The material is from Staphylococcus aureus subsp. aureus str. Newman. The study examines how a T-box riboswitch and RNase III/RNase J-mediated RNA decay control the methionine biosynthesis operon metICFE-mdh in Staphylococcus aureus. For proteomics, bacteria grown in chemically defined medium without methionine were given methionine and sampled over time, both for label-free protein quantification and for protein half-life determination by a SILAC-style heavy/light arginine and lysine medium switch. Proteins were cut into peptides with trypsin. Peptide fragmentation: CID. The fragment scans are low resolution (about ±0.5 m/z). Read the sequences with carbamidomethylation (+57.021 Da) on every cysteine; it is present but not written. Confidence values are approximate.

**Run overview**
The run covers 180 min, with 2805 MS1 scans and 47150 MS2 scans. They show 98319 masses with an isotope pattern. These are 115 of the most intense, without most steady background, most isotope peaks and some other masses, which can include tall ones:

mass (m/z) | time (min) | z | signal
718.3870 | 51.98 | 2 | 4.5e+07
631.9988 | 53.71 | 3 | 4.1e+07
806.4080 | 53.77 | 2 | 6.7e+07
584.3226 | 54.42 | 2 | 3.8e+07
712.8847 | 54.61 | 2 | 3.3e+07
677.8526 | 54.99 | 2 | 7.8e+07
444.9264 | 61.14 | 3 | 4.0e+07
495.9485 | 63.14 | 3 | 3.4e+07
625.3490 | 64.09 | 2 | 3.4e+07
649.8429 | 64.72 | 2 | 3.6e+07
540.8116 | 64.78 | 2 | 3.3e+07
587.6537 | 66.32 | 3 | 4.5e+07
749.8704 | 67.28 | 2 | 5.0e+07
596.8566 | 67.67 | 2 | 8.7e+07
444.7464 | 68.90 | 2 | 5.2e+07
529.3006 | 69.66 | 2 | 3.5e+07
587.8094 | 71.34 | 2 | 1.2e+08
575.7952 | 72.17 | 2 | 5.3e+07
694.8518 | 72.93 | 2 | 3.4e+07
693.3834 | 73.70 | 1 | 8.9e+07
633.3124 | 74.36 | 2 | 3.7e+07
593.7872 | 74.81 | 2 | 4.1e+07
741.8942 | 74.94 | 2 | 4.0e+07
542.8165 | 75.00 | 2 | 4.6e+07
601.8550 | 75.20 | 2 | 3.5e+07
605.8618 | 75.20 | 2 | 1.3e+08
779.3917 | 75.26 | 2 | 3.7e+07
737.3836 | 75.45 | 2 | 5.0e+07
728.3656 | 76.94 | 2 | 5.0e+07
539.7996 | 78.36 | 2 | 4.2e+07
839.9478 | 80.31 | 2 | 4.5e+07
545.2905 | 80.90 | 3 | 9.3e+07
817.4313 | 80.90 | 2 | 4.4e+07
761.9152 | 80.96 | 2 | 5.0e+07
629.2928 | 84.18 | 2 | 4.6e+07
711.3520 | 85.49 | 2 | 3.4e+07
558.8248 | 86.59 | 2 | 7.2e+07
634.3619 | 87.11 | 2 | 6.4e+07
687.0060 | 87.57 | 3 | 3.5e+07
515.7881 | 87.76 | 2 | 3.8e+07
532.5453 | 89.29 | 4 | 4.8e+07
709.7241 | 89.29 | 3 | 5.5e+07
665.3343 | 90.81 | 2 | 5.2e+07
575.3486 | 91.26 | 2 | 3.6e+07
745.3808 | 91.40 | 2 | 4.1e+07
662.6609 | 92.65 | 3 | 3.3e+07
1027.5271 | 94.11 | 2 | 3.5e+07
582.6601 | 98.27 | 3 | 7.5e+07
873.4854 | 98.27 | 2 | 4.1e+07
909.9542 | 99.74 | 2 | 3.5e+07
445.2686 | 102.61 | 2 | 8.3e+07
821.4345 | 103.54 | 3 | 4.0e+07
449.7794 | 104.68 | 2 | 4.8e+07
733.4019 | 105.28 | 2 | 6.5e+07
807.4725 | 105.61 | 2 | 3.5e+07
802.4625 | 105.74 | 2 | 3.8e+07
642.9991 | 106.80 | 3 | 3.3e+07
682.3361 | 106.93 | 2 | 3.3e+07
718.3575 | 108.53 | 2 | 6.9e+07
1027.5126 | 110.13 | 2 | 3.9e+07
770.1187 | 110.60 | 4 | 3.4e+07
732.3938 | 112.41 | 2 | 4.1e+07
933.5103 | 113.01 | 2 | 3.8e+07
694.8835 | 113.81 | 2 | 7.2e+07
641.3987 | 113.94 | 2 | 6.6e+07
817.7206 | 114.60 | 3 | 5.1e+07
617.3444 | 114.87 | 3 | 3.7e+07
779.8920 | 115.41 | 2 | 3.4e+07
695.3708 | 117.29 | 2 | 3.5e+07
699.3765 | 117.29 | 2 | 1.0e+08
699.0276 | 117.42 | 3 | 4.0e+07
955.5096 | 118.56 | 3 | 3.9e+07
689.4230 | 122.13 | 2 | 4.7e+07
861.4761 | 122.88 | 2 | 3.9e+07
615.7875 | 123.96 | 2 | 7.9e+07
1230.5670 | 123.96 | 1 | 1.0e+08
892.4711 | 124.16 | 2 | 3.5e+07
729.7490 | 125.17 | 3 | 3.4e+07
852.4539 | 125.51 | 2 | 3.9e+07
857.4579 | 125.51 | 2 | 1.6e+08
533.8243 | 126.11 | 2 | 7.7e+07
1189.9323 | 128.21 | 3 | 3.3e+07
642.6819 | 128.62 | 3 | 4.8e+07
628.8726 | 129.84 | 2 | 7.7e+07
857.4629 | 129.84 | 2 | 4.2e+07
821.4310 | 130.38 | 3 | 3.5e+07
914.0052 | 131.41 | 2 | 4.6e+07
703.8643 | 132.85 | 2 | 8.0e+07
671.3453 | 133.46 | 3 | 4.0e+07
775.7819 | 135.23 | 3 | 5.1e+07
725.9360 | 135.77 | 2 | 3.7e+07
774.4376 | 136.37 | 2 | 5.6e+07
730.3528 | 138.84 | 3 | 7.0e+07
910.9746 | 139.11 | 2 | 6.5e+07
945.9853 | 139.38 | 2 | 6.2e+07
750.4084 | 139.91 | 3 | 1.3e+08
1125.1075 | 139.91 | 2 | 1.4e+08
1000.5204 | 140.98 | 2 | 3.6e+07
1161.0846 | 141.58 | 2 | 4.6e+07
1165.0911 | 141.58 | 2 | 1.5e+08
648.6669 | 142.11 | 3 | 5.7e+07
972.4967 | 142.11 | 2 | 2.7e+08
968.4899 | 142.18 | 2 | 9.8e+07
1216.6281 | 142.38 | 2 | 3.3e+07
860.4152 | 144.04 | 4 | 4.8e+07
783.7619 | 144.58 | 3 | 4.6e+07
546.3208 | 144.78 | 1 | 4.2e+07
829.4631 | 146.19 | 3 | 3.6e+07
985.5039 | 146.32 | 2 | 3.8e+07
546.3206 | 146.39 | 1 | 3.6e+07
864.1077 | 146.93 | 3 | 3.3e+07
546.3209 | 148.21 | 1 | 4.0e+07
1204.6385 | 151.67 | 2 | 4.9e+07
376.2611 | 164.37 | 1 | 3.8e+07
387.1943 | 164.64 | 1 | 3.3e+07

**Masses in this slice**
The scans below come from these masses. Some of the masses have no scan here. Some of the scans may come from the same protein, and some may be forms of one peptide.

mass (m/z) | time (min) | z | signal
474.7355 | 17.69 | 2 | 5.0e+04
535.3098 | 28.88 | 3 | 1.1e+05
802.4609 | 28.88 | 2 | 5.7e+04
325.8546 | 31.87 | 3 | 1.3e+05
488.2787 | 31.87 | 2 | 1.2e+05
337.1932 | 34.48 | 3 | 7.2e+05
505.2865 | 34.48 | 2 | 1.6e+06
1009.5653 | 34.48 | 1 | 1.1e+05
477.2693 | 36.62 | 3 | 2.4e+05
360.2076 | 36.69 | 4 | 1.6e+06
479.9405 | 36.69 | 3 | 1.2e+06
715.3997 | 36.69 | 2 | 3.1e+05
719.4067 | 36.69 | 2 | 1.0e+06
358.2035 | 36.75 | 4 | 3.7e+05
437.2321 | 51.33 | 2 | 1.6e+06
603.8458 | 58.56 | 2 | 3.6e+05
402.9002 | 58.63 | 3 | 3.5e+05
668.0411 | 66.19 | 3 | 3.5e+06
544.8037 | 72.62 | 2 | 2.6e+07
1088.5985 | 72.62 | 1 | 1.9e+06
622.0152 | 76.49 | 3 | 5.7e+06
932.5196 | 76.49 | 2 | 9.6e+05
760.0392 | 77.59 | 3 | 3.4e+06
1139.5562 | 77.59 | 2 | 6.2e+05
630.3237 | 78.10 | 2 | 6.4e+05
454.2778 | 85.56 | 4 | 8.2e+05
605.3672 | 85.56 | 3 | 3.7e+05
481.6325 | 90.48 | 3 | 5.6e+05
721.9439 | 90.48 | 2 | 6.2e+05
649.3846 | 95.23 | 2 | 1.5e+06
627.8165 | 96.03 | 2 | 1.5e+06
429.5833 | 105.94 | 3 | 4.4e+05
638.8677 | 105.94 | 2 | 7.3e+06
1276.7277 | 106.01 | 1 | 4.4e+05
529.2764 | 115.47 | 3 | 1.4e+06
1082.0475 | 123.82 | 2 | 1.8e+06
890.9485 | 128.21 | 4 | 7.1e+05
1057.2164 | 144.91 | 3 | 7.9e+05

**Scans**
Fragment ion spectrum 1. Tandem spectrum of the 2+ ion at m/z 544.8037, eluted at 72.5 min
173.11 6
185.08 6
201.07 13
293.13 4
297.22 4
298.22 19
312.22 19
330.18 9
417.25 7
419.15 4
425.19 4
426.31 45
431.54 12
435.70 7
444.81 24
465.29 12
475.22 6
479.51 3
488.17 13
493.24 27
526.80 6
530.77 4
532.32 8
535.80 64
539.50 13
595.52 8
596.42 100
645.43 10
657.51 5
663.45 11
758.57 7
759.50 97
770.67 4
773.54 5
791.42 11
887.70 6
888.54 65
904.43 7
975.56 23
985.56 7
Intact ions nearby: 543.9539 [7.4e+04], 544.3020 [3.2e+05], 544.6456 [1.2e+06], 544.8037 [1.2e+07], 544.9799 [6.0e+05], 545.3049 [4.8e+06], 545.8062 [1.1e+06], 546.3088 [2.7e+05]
ID: LSEYGLQLR(+10) 99%
Marked peaks: 173.11 (a2), 185.08 (y1), 201.07 (b2), 298.22 (y2), 312.22 (b3-H2O), 330.18 (b3), 426.31 (y3), 444.81 (y7^2), 465.29 (a4), 475.22 (b4-H2O), 488.17 (y8^2), 493.24 (b4), 532.32 (b5-H2O), 535.80 (p-H2O^2), 539.50 (y4), 596.42 (y5), 645.43 (b6-H2O), 663.45 (b6), 759.50 (y6), 773.54 (b7-H2O), 791.42 (b7), 888.54 (y7), 904.43 (b8), 975.56 (y8)

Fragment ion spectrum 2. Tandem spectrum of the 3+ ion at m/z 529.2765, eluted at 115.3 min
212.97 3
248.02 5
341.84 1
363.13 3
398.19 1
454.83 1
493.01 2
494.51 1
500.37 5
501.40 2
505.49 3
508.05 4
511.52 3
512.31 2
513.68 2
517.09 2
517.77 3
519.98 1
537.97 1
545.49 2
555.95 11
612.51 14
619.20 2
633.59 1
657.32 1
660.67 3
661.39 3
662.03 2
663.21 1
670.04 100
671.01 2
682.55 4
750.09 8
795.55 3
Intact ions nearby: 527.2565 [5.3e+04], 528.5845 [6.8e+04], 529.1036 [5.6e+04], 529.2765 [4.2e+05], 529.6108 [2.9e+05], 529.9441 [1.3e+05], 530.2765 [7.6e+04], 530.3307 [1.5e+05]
ID: SCDLTTILHNLYK(+8) 99%
Marked peaks: 248.02 (b2), 363.13 (b3), 505.49 (y8^2), 555.95 (y9^2), 612.51 (y10^2), 670.04 (y11^2), 682.55 (y5), 750.09 (y12^2), 795.55 (y6)

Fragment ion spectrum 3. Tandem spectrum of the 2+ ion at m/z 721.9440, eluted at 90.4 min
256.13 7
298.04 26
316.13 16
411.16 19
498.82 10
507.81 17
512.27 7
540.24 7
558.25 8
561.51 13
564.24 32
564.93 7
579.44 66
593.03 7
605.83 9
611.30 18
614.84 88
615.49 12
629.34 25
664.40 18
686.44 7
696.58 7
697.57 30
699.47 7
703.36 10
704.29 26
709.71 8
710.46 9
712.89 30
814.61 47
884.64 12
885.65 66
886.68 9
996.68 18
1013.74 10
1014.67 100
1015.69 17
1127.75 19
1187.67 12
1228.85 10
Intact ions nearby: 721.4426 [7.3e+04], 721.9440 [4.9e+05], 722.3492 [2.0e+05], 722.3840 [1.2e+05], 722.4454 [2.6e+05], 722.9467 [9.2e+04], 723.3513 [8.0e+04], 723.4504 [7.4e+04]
ID: DVTIEAVK(+8)PLLTK(+8) 99%
Marked peaks: 256.13 (y2), 298.04 (b3-H2O), 316.13 (b3), 411.16 (b4-H2O), 498.82 (y9-H2O^2), 507.81 (y9^2), 540.24 (b5-H2O), 558.25 (b5), 564.24 (y10^2), 579.44 (y5), 611.30 (b6-H2O), 614.84 (y11^2), 629.34 (b6), 664.40 (y12^2), 697.57 (y6-H2O), 710.46 (b7-H2O), 712.89 (p-H2O^2), 814.61 (y7), 885.65 (y8), 886.68 (y8 iso1), 996.68 (y9-H2O), 1014.67 (y9), 1015.69 (y9 iso1), 1127.75 (y10), 1187.67 (b11), 1228.85 (y11)

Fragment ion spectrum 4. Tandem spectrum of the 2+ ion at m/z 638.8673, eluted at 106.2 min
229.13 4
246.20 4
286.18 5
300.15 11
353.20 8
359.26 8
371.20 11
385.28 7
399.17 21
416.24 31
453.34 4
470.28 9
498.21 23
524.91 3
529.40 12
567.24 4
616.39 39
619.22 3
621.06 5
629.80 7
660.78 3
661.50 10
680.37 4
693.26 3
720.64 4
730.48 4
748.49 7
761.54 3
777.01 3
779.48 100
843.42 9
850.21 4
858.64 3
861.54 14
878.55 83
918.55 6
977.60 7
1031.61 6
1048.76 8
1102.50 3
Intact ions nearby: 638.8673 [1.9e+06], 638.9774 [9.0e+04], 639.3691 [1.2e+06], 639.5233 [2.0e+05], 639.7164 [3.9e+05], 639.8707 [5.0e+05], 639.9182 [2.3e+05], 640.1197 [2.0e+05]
ID: LDAVVYSLGLAR 99%
Marked peaks: 246.20 (y2), 300.15 (b3), 359.26 (y3), 371.20 (a4), 399.17 (b4), 416.24 (y4), 470.28 (a5), 498.21 (b5), 524.91 (y10^2), 529.40 (y5), 616.39 (y6), 629.80 (p-H2O^2), 661.50 (b6), 730.48 (b7-H2O), 748.49 (b7), 761.54 (y7-H2O), 779.48 (y7), 843.42 (b8-H2O), 861.54 (b8), 878.55 (y8), 918.55 (b9), 977.60 (y9), 1048.76 (y10), 1102.50 (b11)

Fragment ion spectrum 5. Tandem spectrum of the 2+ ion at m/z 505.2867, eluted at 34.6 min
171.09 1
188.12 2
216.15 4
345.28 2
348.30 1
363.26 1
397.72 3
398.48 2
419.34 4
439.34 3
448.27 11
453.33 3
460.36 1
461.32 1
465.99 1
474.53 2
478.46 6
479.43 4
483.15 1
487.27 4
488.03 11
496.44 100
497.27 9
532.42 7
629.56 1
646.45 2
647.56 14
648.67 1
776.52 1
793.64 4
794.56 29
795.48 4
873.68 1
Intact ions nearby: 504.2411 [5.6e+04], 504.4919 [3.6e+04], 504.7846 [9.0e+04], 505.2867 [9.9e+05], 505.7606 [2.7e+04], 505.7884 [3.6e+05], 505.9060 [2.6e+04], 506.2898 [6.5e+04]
ID: NTFDIAGK(+8)K(+8) 99%
Marked peaks: 188.12 (a2), 216.15 (b2), 348.30 (y3), 363.26 (b3), 397.72 (y7^2), 419.34 (y4), 439.34 (y8-H2O^2), 448.27 (y8^2), 496.44 (p-H2O^2), 532.42 (y5), 647.56 (y6), 648.67 (y6 iso1), 794.56 (y7), 795.48 (y7 iso1)

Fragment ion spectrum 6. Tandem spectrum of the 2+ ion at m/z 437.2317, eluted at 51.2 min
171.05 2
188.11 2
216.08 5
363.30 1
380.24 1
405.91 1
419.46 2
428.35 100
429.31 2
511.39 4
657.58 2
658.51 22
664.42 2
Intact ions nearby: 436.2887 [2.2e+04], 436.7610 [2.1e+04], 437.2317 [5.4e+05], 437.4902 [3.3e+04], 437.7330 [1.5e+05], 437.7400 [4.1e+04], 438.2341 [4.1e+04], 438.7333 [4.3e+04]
Against scan 5, this peptide measures about 136.11 Da lighter. Shared peaks include scan 5's b2 and b3. Moved by the same mass: scan 5's y6 to 511.39 (y5 here), y7 to 658.51 (y6 here).
ID: NTFDIAGK(+8) 75%
Marked peaks: 188.11 (a2), 216.08 (b2), 363.30 (b3), 428.35 (p-H2O^2), 511.39 (y5), 658.51 (y6)

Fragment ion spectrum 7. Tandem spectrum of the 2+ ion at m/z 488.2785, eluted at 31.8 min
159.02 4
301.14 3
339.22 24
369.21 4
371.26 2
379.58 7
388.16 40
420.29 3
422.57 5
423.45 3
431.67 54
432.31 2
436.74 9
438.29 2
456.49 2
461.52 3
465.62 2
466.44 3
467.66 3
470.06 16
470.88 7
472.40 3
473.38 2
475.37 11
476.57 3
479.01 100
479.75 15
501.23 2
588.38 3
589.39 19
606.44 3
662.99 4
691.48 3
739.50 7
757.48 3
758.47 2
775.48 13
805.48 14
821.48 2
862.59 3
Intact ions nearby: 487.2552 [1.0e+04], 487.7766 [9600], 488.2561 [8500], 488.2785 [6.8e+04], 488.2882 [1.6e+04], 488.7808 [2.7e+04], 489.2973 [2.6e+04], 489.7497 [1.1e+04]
ID: ISWNK(+8)PGR(+10) 99%
Marked peaks: 159.02 (immonium W), 339.22 (y3), 369.21 (b3-H2O), 388.16 (y6^2), 431.67 (y7^2), 475.37 (y4), 476.57 (y4 iso1), 479.01 (p-H2O^2), 501.23 (b4), 589.39 (y5), 757.48 (y6-H2O), 775.48 (y6), 862.59 (y7)

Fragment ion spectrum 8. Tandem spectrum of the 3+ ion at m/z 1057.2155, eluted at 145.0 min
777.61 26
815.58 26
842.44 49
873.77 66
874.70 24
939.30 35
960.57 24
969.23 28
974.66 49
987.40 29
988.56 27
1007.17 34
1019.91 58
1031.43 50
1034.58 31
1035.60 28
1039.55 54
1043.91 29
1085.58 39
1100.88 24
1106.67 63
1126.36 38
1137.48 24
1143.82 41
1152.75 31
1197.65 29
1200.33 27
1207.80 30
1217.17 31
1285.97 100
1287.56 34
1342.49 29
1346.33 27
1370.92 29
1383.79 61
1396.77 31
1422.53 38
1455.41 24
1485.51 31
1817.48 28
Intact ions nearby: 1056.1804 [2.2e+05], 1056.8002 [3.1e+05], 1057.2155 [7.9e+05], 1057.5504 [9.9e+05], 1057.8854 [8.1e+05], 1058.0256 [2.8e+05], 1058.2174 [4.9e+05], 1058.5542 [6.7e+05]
ID: SQFMDYAIQLANMVQGQTGVNPPVGAVVVK(+8) 55%
Marked peaks: 815.58 (a7), 873.77 (y9), 874.70 (y9 iso1), 987.40 (y20^2), 1043.91 (y21^2), 1143.82 (y12), 1197.65 (b10 or b22^2)

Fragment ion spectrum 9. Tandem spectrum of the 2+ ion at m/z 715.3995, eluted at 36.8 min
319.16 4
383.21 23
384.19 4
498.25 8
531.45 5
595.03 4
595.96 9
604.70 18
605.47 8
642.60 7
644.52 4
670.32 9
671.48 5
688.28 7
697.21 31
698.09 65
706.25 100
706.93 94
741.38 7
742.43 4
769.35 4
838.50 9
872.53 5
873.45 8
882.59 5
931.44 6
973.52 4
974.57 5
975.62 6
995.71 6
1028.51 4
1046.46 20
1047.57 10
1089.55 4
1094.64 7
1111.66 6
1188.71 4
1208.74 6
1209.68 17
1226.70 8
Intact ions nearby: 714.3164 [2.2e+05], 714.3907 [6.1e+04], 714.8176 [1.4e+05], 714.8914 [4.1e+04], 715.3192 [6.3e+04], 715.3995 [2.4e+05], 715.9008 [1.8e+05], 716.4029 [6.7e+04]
ID: QLVNHGHILVDGK 99%
Marked peaks: 319.16 (y3), 531.45 (y5), 595.03 (y11^2), 644.52 (y6), 706.25 (p-H2O^2), 769.35 (b7-NH3), 838.50 (y8), 882.59 (b8-NH3), 975.62 (y9), 995.71 (b9-NH3), 1089.55 (y10), 1094.64 (b10-NH3), 1111.66 (b10), 1188.71 (y11), 1208.74 (b11-H2O), 1209.68 (b11-NH3), 1226.70 (b11)

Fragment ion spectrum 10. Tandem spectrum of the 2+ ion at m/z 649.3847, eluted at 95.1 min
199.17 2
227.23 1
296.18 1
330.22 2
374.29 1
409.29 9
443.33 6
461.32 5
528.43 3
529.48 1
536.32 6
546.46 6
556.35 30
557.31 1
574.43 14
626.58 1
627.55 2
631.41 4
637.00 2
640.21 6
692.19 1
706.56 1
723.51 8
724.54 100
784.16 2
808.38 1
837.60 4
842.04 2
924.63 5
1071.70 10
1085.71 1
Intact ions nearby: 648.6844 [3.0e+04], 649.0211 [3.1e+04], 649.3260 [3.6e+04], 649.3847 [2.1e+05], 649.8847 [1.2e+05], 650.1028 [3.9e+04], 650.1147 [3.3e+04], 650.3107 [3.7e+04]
ID: LIFSIPGSTGAVK(+8) 90%
Marked peaks: 227.23 (b2), 374.29 (b3), 443.33 (b4-H2O), 461.32 (b4), 536.32 (y11^2), 546.46 (a5), 556.35 (b5-H2O), 557.31 (b5-H2O iso1), 574.43 (b5), 627.55 (y7), 724.54 (y8), 837.60 (y9), 924.63 (y10), 1071.70 (y11)

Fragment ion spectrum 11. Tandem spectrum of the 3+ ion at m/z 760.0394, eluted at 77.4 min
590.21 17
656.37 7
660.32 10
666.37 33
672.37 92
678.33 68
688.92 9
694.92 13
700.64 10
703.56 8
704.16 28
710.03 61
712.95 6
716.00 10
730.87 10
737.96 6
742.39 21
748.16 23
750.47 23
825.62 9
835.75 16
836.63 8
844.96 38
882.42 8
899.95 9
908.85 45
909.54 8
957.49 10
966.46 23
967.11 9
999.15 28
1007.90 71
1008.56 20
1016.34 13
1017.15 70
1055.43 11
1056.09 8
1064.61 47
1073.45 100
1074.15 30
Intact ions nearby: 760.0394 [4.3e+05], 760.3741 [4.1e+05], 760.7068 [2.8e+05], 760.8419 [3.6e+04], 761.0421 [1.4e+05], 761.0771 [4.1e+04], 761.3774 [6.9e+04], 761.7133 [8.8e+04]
ID: EEK(+8)TEDINQTK(+8)QDIQDTLN 99%
Marked peaks: 590.21 (y5), 656.37 (y11^2), 678.33 (b17^3), 703.56 (y6), 730.87 (b12^2), 844.96 (b14^2), 899.95 (b15-H2O^2), 908.85 (b15^2), 957.49 (b16-H2O^2), 966.46 (b16^2), 1017.15 (b17^2), 1073.45 (b18^2)

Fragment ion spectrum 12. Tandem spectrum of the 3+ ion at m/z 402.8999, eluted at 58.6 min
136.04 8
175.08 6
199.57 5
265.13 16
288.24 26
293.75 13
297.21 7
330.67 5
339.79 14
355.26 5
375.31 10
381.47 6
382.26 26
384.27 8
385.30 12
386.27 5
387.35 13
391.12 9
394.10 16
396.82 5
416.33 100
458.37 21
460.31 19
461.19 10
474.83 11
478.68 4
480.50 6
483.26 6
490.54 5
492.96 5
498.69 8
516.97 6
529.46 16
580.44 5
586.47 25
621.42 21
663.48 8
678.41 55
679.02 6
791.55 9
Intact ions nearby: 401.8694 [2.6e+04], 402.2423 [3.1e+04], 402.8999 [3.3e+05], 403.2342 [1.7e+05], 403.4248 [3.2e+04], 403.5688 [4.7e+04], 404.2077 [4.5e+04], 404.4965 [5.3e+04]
ID: KLSEYGLQLR 99%
Marked peaks: 136.04 (immonium Y), 175.08 (y1), 288.24 (y2), 293.75 (y5^2), 339.79 (b6^2), 375.31 (y6^2), 387.35 (b7-H2O^2), 416.33 (y3), 458.37 (b4), 460.31 (b8^2), 483.26 (y8^2), 516.97 (b9^2), 529.46 (y4), 586.47 (y5), 621.42 (b5), 678.41 (b6), 791.55 (b7)

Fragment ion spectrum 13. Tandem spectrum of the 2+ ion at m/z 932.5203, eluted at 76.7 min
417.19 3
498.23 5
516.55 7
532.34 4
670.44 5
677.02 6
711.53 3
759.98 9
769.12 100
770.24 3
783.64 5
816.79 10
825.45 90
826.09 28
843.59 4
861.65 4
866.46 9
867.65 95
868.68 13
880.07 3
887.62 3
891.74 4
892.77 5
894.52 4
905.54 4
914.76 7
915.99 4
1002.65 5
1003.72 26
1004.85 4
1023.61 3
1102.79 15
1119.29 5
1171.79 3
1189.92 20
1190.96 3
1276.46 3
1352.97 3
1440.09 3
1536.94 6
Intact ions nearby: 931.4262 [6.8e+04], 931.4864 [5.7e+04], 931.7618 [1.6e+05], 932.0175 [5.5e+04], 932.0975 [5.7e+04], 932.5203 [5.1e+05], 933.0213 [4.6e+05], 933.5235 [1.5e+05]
ID: VDIPSYSVK(+8)PGQTISVR(+10) 99%
Marked peaks: 677.02 (y12^2), 711.53 (y13-H2O^2), 759.98 (y14-H2O^2), 769.12 (y14^2), 816.79 (y15-H2O^2), 825.45 (y15^2), 843.59 (b8-H2O), 861.65 (b8), 867.65 (y8), 868.68 (y8 iso1), 1003.72 (y9), 1004.85 (y9 iso1), 1102.79 (y10), 1171.79 (y11-H2O), 1189.92 (y11), 1190.96 (y11 iso1), 1352.97 (y12), 1536.94 (y14)

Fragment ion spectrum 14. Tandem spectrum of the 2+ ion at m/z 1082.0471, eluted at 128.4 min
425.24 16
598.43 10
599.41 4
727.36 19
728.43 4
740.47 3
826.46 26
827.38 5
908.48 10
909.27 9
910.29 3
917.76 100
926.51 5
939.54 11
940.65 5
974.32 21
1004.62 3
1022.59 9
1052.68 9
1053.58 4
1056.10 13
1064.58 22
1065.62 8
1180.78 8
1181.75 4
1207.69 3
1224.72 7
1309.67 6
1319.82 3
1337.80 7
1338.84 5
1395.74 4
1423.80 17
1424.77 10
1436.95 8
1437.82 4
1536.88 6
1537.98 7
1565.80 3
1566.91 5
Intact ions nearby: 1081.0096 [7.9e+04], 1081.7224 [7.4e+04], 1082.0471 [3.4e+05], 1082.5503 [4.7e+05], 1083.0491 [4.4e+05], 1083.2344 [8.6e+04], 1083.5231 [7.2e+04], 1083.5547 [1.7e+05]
ID: SELPAEINEQLIVEYYSR(+10) 99%
Marked peaks: 598.43 (y4), 727.36 (y5), 728.43 (y5 iso1), 740.47 (b7), 826.46 (y6), 827.38 (y6 iso1), 908.48 (y15-H2O^2), 917.76 (y15^2), 939.54 (y7), 940.65 (y7 iso1), 974.32 (y16^2), 1052.68 (y8), 1053.58 (y8 iso1), 1180.78 (y9), 1181.75 (y9 iso1), 1207.69 (b11-NH3), 1224.72 (b11), 1309.67 (y10), 1319.82 (b12-H2O), 1337.80 (b12), 1338.84 (b12 iso1), 1423.80 (y11), 1424.77 (y11 iso1), 1436.95 (b13), 1437.82 (b13 iso1), 1536.88 (y12), 1537.98 (a14), 1565.80 (b14)

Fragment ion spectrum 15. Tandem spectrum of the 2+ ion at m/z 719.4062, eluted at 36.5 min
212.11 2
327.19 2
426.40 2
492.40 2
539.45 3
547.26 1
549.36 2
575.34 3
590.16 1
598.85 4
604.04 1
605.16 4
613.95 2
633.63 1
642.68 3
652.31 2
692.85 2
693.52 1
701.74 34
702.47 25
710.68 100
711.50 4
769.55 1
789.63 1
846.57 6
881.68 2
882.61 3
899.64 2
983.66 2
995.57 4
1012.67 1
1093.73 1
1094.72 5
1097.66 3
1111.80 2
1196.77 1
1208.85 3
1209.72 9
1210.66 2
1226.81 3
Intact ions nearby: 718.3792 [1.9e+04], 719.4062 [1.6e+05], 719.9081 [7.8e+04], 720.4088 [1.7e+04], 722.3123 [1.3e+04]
Against scan 9, this peptide measures about 8.01 Da heavier. The peaks in common include that scan's b10 and b11. Moved by the same mass: that scan's y3 to 327.19, y5 to 539.45, y6 to 652.31, y8 to 846.57, y10 to 1097.66.
ID: QLVNHGHILVDGK(+8) 99%
Marked peaks: 327.19 (y3), 426.40 (y4), 539.45 (y5), 549.36 (y10^2), 575.34 (b5-NH3), 598.85 (y11^2), 642.68 (b12^2), 652.31 (y6), 710.68 (p-H2O^2), 846.57 (y8), 882.61 (b8-NH3), 899.64 (b8), 995.57 (b9-NH3), 1012.67 (b9), 1094.72 (b10-NH3), 1097.66 (y10), 1111.80 (b10), 1208.85 (b11-H2O), 1209.72 (b11-NH3), 1210.66 (b11-NH3 iso1), 1226.81 (b11)

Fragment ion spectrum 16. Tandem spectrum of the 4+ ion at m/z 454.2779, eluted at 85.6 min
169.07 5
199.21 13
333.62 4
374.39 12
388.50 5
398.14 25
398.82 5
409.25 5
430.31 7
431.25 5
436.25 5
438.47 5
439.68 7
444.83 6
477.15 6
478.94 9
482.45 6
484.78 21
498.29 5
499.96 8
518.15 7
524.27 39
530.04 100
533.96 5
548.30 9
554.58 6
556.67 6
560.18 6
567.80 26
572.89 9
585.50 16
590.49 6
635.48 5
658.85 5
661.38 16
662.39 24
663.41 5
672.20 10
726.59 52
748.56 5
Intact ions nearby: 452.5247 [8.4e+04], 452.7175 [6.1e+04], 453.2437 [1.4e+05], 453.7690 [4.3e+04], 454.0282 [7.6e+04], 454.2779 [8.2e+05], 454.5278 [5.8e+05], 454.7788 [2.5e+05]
ID: LIK(+8)PELNHLIHELTK(+8) 99%
Marked peaks: 199.21 (a2), 484.78 (y12^3), 498.29 (y4), 499.96 (y8^2), 530.04 (y13^3), 533.96 (b9^2), 567.80 (y14^3), 590.49 (b10^2), 635.48 (y5), 658.85 (b11^2), 726.59 (y12^2), 748.56 (y6)

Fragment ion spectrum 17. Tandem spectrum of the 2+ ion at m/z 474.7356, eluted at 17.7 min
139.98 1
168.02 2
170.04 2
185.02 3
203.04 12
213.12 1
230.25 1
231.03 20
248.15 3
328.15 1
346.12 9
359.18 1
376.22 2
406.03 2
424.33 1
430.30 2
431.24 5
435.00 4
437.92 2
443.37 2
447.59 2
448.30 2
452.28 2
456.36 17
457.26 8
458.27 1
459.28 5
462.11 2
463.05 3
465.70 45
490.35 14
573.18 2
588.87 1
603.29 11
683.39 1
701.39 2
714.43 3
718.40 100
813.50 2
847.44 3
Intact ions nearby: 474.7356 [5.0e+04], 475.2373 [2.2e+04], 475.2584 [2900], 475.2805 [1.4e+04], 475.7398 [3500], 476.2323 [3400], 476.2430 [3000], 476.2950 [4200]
ID: TEDINQTK 99%
Marked peaks: 203.04 (a2), 231.03 (b2), 248.15 (y2), 346.12 (b3), 431.24 (a4), 459.28 (b4), 465.70 (p-H2O^2), 490.35 (y4), 603.29 (y5), 718.40 (y6), 847.44 (y7)

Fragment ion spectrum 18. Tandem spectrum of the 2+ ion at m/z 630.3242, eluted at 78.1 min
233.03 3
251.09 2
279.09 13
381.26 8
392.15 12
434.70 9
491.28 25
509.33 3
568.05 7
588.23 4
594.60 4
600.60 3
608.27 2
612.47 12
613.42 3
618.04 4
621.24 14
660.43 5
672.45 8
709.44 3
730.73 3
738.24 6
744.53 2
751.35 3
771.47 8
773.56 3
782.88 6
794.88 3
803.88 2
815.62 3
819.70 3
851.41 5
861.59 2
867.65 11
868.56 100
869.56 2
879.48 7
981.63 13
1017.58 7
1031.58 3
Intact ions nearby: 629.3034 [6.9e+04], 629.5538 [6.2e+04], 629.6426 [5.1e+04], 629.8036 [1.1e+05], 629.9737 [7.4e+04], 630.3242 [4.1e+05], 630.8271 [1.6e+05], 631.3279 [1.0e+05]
ID: YDLPVYQPEK(+8) 99%
Marked peaks: 251.09 (a2), 279.09 (b2), 381.26 (y3), 392.15 (b3), 434.70 (y7^2), 491.28 (y4-H2O or y8^2), 509.33 (y4), 588.23 (b5), 621.24 (p-H2O^2), 672.45 (y5), 751.35 (b6), 771.47 (y6), 861.59 (b7-H2O), 868.56 (y7), 869.56 (y7 iso1), 879.48 (b7), 981.63 (y8)

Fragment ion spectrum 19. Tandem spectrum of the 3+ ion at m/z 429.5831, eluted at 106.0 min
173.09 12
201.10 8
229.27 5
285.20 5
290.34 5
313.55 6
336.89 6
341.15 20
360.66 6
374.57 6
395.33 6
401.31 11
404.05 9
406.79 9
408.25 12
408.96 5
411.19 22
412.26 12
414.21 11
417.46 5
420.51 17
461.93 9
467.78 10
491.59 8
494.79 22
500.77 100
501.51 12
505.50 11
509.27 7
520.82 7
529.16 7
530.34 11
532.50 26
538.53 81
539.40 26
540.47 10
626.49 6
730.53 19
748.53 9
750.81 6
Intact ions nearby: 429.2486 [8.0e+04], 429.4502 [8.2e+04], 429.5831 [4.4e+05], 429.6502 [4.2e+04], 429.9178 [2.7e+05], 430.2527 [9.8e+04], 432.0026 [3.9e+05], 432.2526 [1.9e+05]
ID: LDAVVYSLGLAR(+10) 55%
Marked peaks: 201.10 (a2), 229.27 (b2), 313.55 (y6^2), 395.33 (y7^2), 408.25 (y4-H2O), 494.79 (y9^2), 520.82 (y10-H2O^2), 626.49 (y6), 748.53 (b7)

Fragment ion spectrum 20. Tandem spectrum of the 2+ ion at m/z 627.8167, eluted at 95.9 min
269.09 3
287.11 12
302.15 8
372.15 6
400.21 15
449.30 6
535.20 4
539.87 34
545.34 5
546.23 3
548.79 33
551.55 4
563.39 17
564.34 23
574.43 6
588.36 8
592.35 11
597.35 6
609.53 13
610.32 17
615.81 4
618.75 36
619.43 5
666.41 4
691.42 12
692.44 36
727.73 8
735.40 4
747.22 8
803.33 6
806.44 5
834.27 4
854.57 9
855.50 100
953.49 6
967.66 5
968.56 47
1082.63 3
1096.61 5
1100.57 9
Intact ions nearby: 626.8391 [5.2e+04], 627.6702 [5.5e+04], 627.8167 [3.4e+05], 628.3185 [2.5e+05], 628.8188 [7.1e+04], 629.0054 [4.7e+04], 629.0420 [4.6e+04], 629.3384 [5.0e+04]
ID: ASQLYQDFFK(+8) 99%
Marked peaks: 269.09 (b3-H2O), 287.11 (b3), 302.15 (y2), 400.21 (b4), 449.30 (y3), 539.87 (y8-H2O^2), 545.34 (b5-H2O), 548.79 (y8^2), 563.39 (b5), 564.34 (y4), 592.35 (y9^2), 618.75 (p-H2O^2), 691.42 (b6), 692.44 (y5), 806.44 (b7), 855.50 (y6), 953.49 (b8), 968.56 (y7), 1082.63 (b9-H2O), 1096.61 (y8), 1100.57 (b9)

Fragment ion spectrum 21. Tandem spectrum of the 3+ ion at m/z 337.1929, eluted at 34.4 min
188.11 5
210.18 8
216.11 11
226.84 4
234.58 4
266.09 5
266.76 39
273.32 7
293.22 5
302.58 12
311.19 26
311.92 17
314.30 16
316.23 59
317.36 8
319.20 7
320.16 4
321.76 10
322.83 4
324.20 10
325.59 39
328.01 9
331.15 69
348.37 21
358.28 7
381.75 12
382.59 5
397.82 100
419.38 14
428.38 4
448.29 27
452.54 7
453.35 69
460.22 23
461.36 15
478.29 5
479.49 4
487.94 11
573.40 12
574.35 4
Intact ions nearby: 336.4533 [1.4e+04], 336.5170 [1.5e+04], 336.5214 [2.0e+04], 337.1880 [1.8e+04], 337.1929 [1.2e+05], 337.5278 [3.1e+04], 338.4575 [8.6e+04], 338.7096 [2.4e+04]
Same neutral mass as scan 5, at another charge and at about the same time. Shared peaks include scan 5's b2, y3, y4, y7^2 and y8^2.
ID: NTFDIAGK(+8)K(+8) 99%
Marked peaks: 188.11 (a2), 210.18 (y4^2), 216.11 (b2), 266.76 (y5^2), 273.32 (y2-H2O), 324.20 (y6^2), 348.37 (y3), 397.82 (y7^2), 419.38 (y4), 428.38 (b8^2), 448.29 (y8^2), 460.22 (b4-H2O), 478.29 (b4)

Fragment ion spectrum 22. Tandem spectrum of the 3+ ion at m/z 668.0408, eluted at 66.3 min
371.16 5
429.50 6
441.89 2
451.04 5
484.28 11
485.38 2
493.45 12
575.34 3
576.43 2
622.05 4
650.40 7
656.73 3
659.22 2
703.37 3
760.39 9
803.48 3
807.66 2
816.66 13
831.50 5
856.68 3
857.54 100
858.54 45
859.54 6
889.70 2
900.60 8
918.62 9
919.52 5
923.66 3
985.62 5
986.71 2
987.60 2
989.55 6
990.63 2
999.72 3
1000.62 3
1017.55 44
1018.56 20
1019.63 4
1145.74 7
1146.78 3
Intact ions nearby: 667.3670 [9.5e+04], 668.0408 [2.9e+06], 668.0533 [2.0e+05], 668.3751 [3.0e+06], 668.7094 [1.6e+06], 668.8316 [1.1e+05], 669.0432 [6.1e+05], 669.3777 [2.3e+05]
ID: RVDIPSYSVKPGQTISVR 99%
Marked peaks: 371.16 (b3), 484.28 (b4), 485.38 (b4 iso1), 493.45 (y9^2), 575.34 (y5), 622.05 (b11^2), 703.37 (y6), 760.39 (y7), 803.48 (a7), 816.66 (y15^2), 831.50 (b7), 857.54 (y8), 858.54 (y8 iso1), 918.62 (b8), 919.52 (b8 iso1), 923.66 (y17^2), 985.62 (y9), 986.71 (y9 iso1), 1017.55 (b9), 1018.56 (b9 iso1), 1145.74 (b10), 1146.78 (b10 iso1)

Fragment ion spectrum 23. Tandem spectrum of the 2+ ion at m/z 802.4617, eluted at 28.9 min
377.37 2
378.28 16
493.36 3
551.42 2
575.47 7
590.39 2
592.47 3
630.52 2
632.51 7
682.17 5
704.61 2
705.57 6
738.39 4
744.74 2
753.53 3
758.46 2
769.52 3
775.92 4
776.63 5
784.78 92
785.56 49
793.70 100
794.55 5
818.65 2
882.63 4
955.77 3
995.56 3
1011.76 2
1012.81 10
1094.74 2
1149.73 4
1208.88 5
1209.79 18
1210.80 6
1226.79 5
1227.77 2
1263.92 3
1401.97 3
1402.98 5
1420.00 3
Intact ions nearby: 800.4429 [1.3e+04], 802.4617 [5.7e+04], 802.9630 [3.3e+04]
Against scan 15, this peptide measures about 166.11 Da heavier. Recurring here: scan 15's b11. Moved by the same mass: that scan's y3 to 493.36 (y4 here), y5 to 705.57 (y6 here), y6 to 818.65 (y7 here), y8 to 1012.81 (y9 here), y10 to 1263.92 (y11 here).
ID: QLVNHGHILVDGK(+8)R(+10) 99%
Marked peaks: 378.28 (y3), 493.36 (y4), 682.17 (y12^2), 705.57 (y6), 769.52 (b7-NH3), 793.70 (p-H2O^2), 818.65 (y7), 882.63 (b8-NH3), 955.77 (y8), 1012.81 (y9), 1094.74 (b10-NH3), 1149.73 (y10), 1208.88 (b11-H2O), 1209.79 (b11-NH3), 1210.80 (b11-NH3 iso1), 1226.79 (b11), 1227.77 (b11 iso1), 1263.92 (y11), 1401.97 (b13-H2O), 1402.98 (b13-NH3), 1420.00 (b13)

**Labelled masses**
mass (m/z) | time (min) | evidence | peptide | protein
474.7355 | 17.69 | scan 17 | TEDINQTK | Uncharacterized protein (A0A380EGC0)
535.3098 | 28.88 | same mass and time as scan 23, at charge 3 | QLVNHGHILVDGK(+8)R(+10) | rpsD
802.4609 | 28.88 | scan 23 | QLVNHGHILVDGK(+8)R(+10) | rpsD
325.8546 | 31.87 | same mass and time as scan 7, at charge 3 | ISWNK(+8)PGR(+10) | fmt
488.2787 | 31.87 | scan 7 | ISWNK(+8)PGR(+10) | fmt
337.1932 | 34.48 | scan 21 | NTFDIAGK(+8)K(+8) | rpsD
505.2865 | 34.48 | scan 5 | NTFDIAGK(+8)K(+8) | rpsD
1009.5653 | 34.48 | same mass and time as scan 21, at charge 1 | NTFDIAGK(+8)K(+8) | rpsD
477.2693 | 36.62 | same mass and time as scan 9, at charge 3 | QLVNHGHILVDGK | rpsD
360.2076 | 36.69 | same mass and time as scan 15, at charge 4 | QLVNHGHILVDGK(+8) | rpsD
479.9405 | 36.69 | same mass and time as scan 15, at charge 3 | QLVNHGHILVDGK(+8) | rpsD
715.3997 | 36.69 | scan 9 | QLVNHGHILVDGK | rpsD
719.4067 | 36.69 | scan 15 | QLVNHGHILVDGK(+8) | rpsD
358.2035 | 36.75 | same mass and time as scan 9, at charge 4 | QLVNHGHILVDGK | rpsD
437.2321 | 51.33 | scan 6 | NTFDIAGK(+8) (uncertain) | rpsD, if the peptide is right
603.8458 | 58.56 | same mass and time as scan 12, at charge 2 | KLSEYGLQLR | rpsD
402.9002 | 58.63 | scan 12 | KLSEYGLQLR | rpsD
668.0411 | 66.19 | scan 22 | RVDIPSYSVKPGQTISVR | rpsD
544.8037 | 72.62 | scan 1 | LSEYGLQLR(+10) | rpsD
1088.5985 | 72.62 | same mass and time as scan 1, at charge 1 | LSEYGLQLR(+10) | rpsD
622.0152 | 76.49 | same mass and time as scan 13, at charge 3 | VDIPSYSVK(+8)PGQTISVR(+10) | rpsD
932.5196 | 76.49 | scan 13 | VDIPSYSVK(+8)PGQTISVR(+10) | rpsD
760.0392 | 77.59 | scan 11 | EEK(+8)TEDINQTK(+8)QDIQDTLN | Uncharacterized protein (A0A380EGC0)
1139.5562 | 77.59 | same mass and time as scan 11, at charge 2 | EEK(+8)TEDINQTK(+8)QDIQDTLN | Uncharacterized protein (A0A380EGC0)
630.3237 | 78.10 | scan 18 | YDLPVYQPEK(+8) | fmt
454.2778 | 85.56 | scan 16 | LIK(+8)PELNHLIHELTK(+8) | moaB
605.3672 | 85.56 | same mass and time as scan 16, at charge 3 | LIK(+8)PELNHLIHELTK(+8) | moaB
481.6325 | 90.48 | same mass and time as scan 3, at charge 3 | DVTIEAVK(+8)PLLTK(+8) | moaB
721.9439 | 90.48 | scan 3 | DVTIEAVK(+8)PLLTK(+8) | moaB
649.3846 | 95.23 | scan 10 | LIFSIPGSTGAVK(+8) | moaB
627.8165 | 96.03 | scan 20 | ASQLYQDFFK(+8) | ribD
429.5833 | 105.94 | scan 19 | LDAVVYSLGLAR(+10) (uncertain) | rpsD, if the peptide is right
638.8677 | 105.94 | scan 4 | LDAVVYSLGLAR | rpsD
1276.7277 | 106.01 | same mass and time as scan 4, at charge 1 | LDAVVYSLGLAR | rpsD
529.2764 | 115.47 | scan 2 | SCDLTTILHNLYK(+8) | ribD
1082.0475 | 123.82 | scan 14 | SELPAEINEQLIVEYYSR(+10) | rpsD
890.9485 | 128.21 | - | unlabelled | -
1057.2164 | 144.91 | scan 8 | SQFMDYAIQLANMVQGQTGVNPPVGAVVVK(+8) (uncertain) | ribD, if the peptide is right

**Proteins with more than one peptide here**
- Scans 1, 4, 5, 9, 12, 13, 14, 15, 21, 22 and 23: 9 peptides of Small ribosomal subunit protein uS4 (rpsD, A6QHQ3). These scans cover residues 43-52, 70-78, 94-105, 112-142 and 183-200 of its 200 residues. Scans 6 and 19 may belong here too.
- Scans 2 and 20: 2 peptides of Riboflavin biosynthesis protein RibD (ribD, A0A0H3K8V2). These scans cover residues 126-135 and 257-269 of its 347 residues. Scan 8 may belong here too.
- Scans 3, 10 and 16: 3 peptides of Molybdenum cofactor biosynthesis protein B (moaB, P65406). These scans cover residues 88-100, 136-148 and 154-168 of its 168 residues.
- Scans 7 and 18: 2 peptides of Methionyl-tRNA formyltransferase (fmt, A6QGB6). These scans cover residues 55-64 and 211-218 of its 311 residues.
- Scans 11 and 17: 2 peptides of Uncharacterized protein (NCTC10702_01634, A0A380EGC0). These scans cover residues 26-44 of its 44 residues.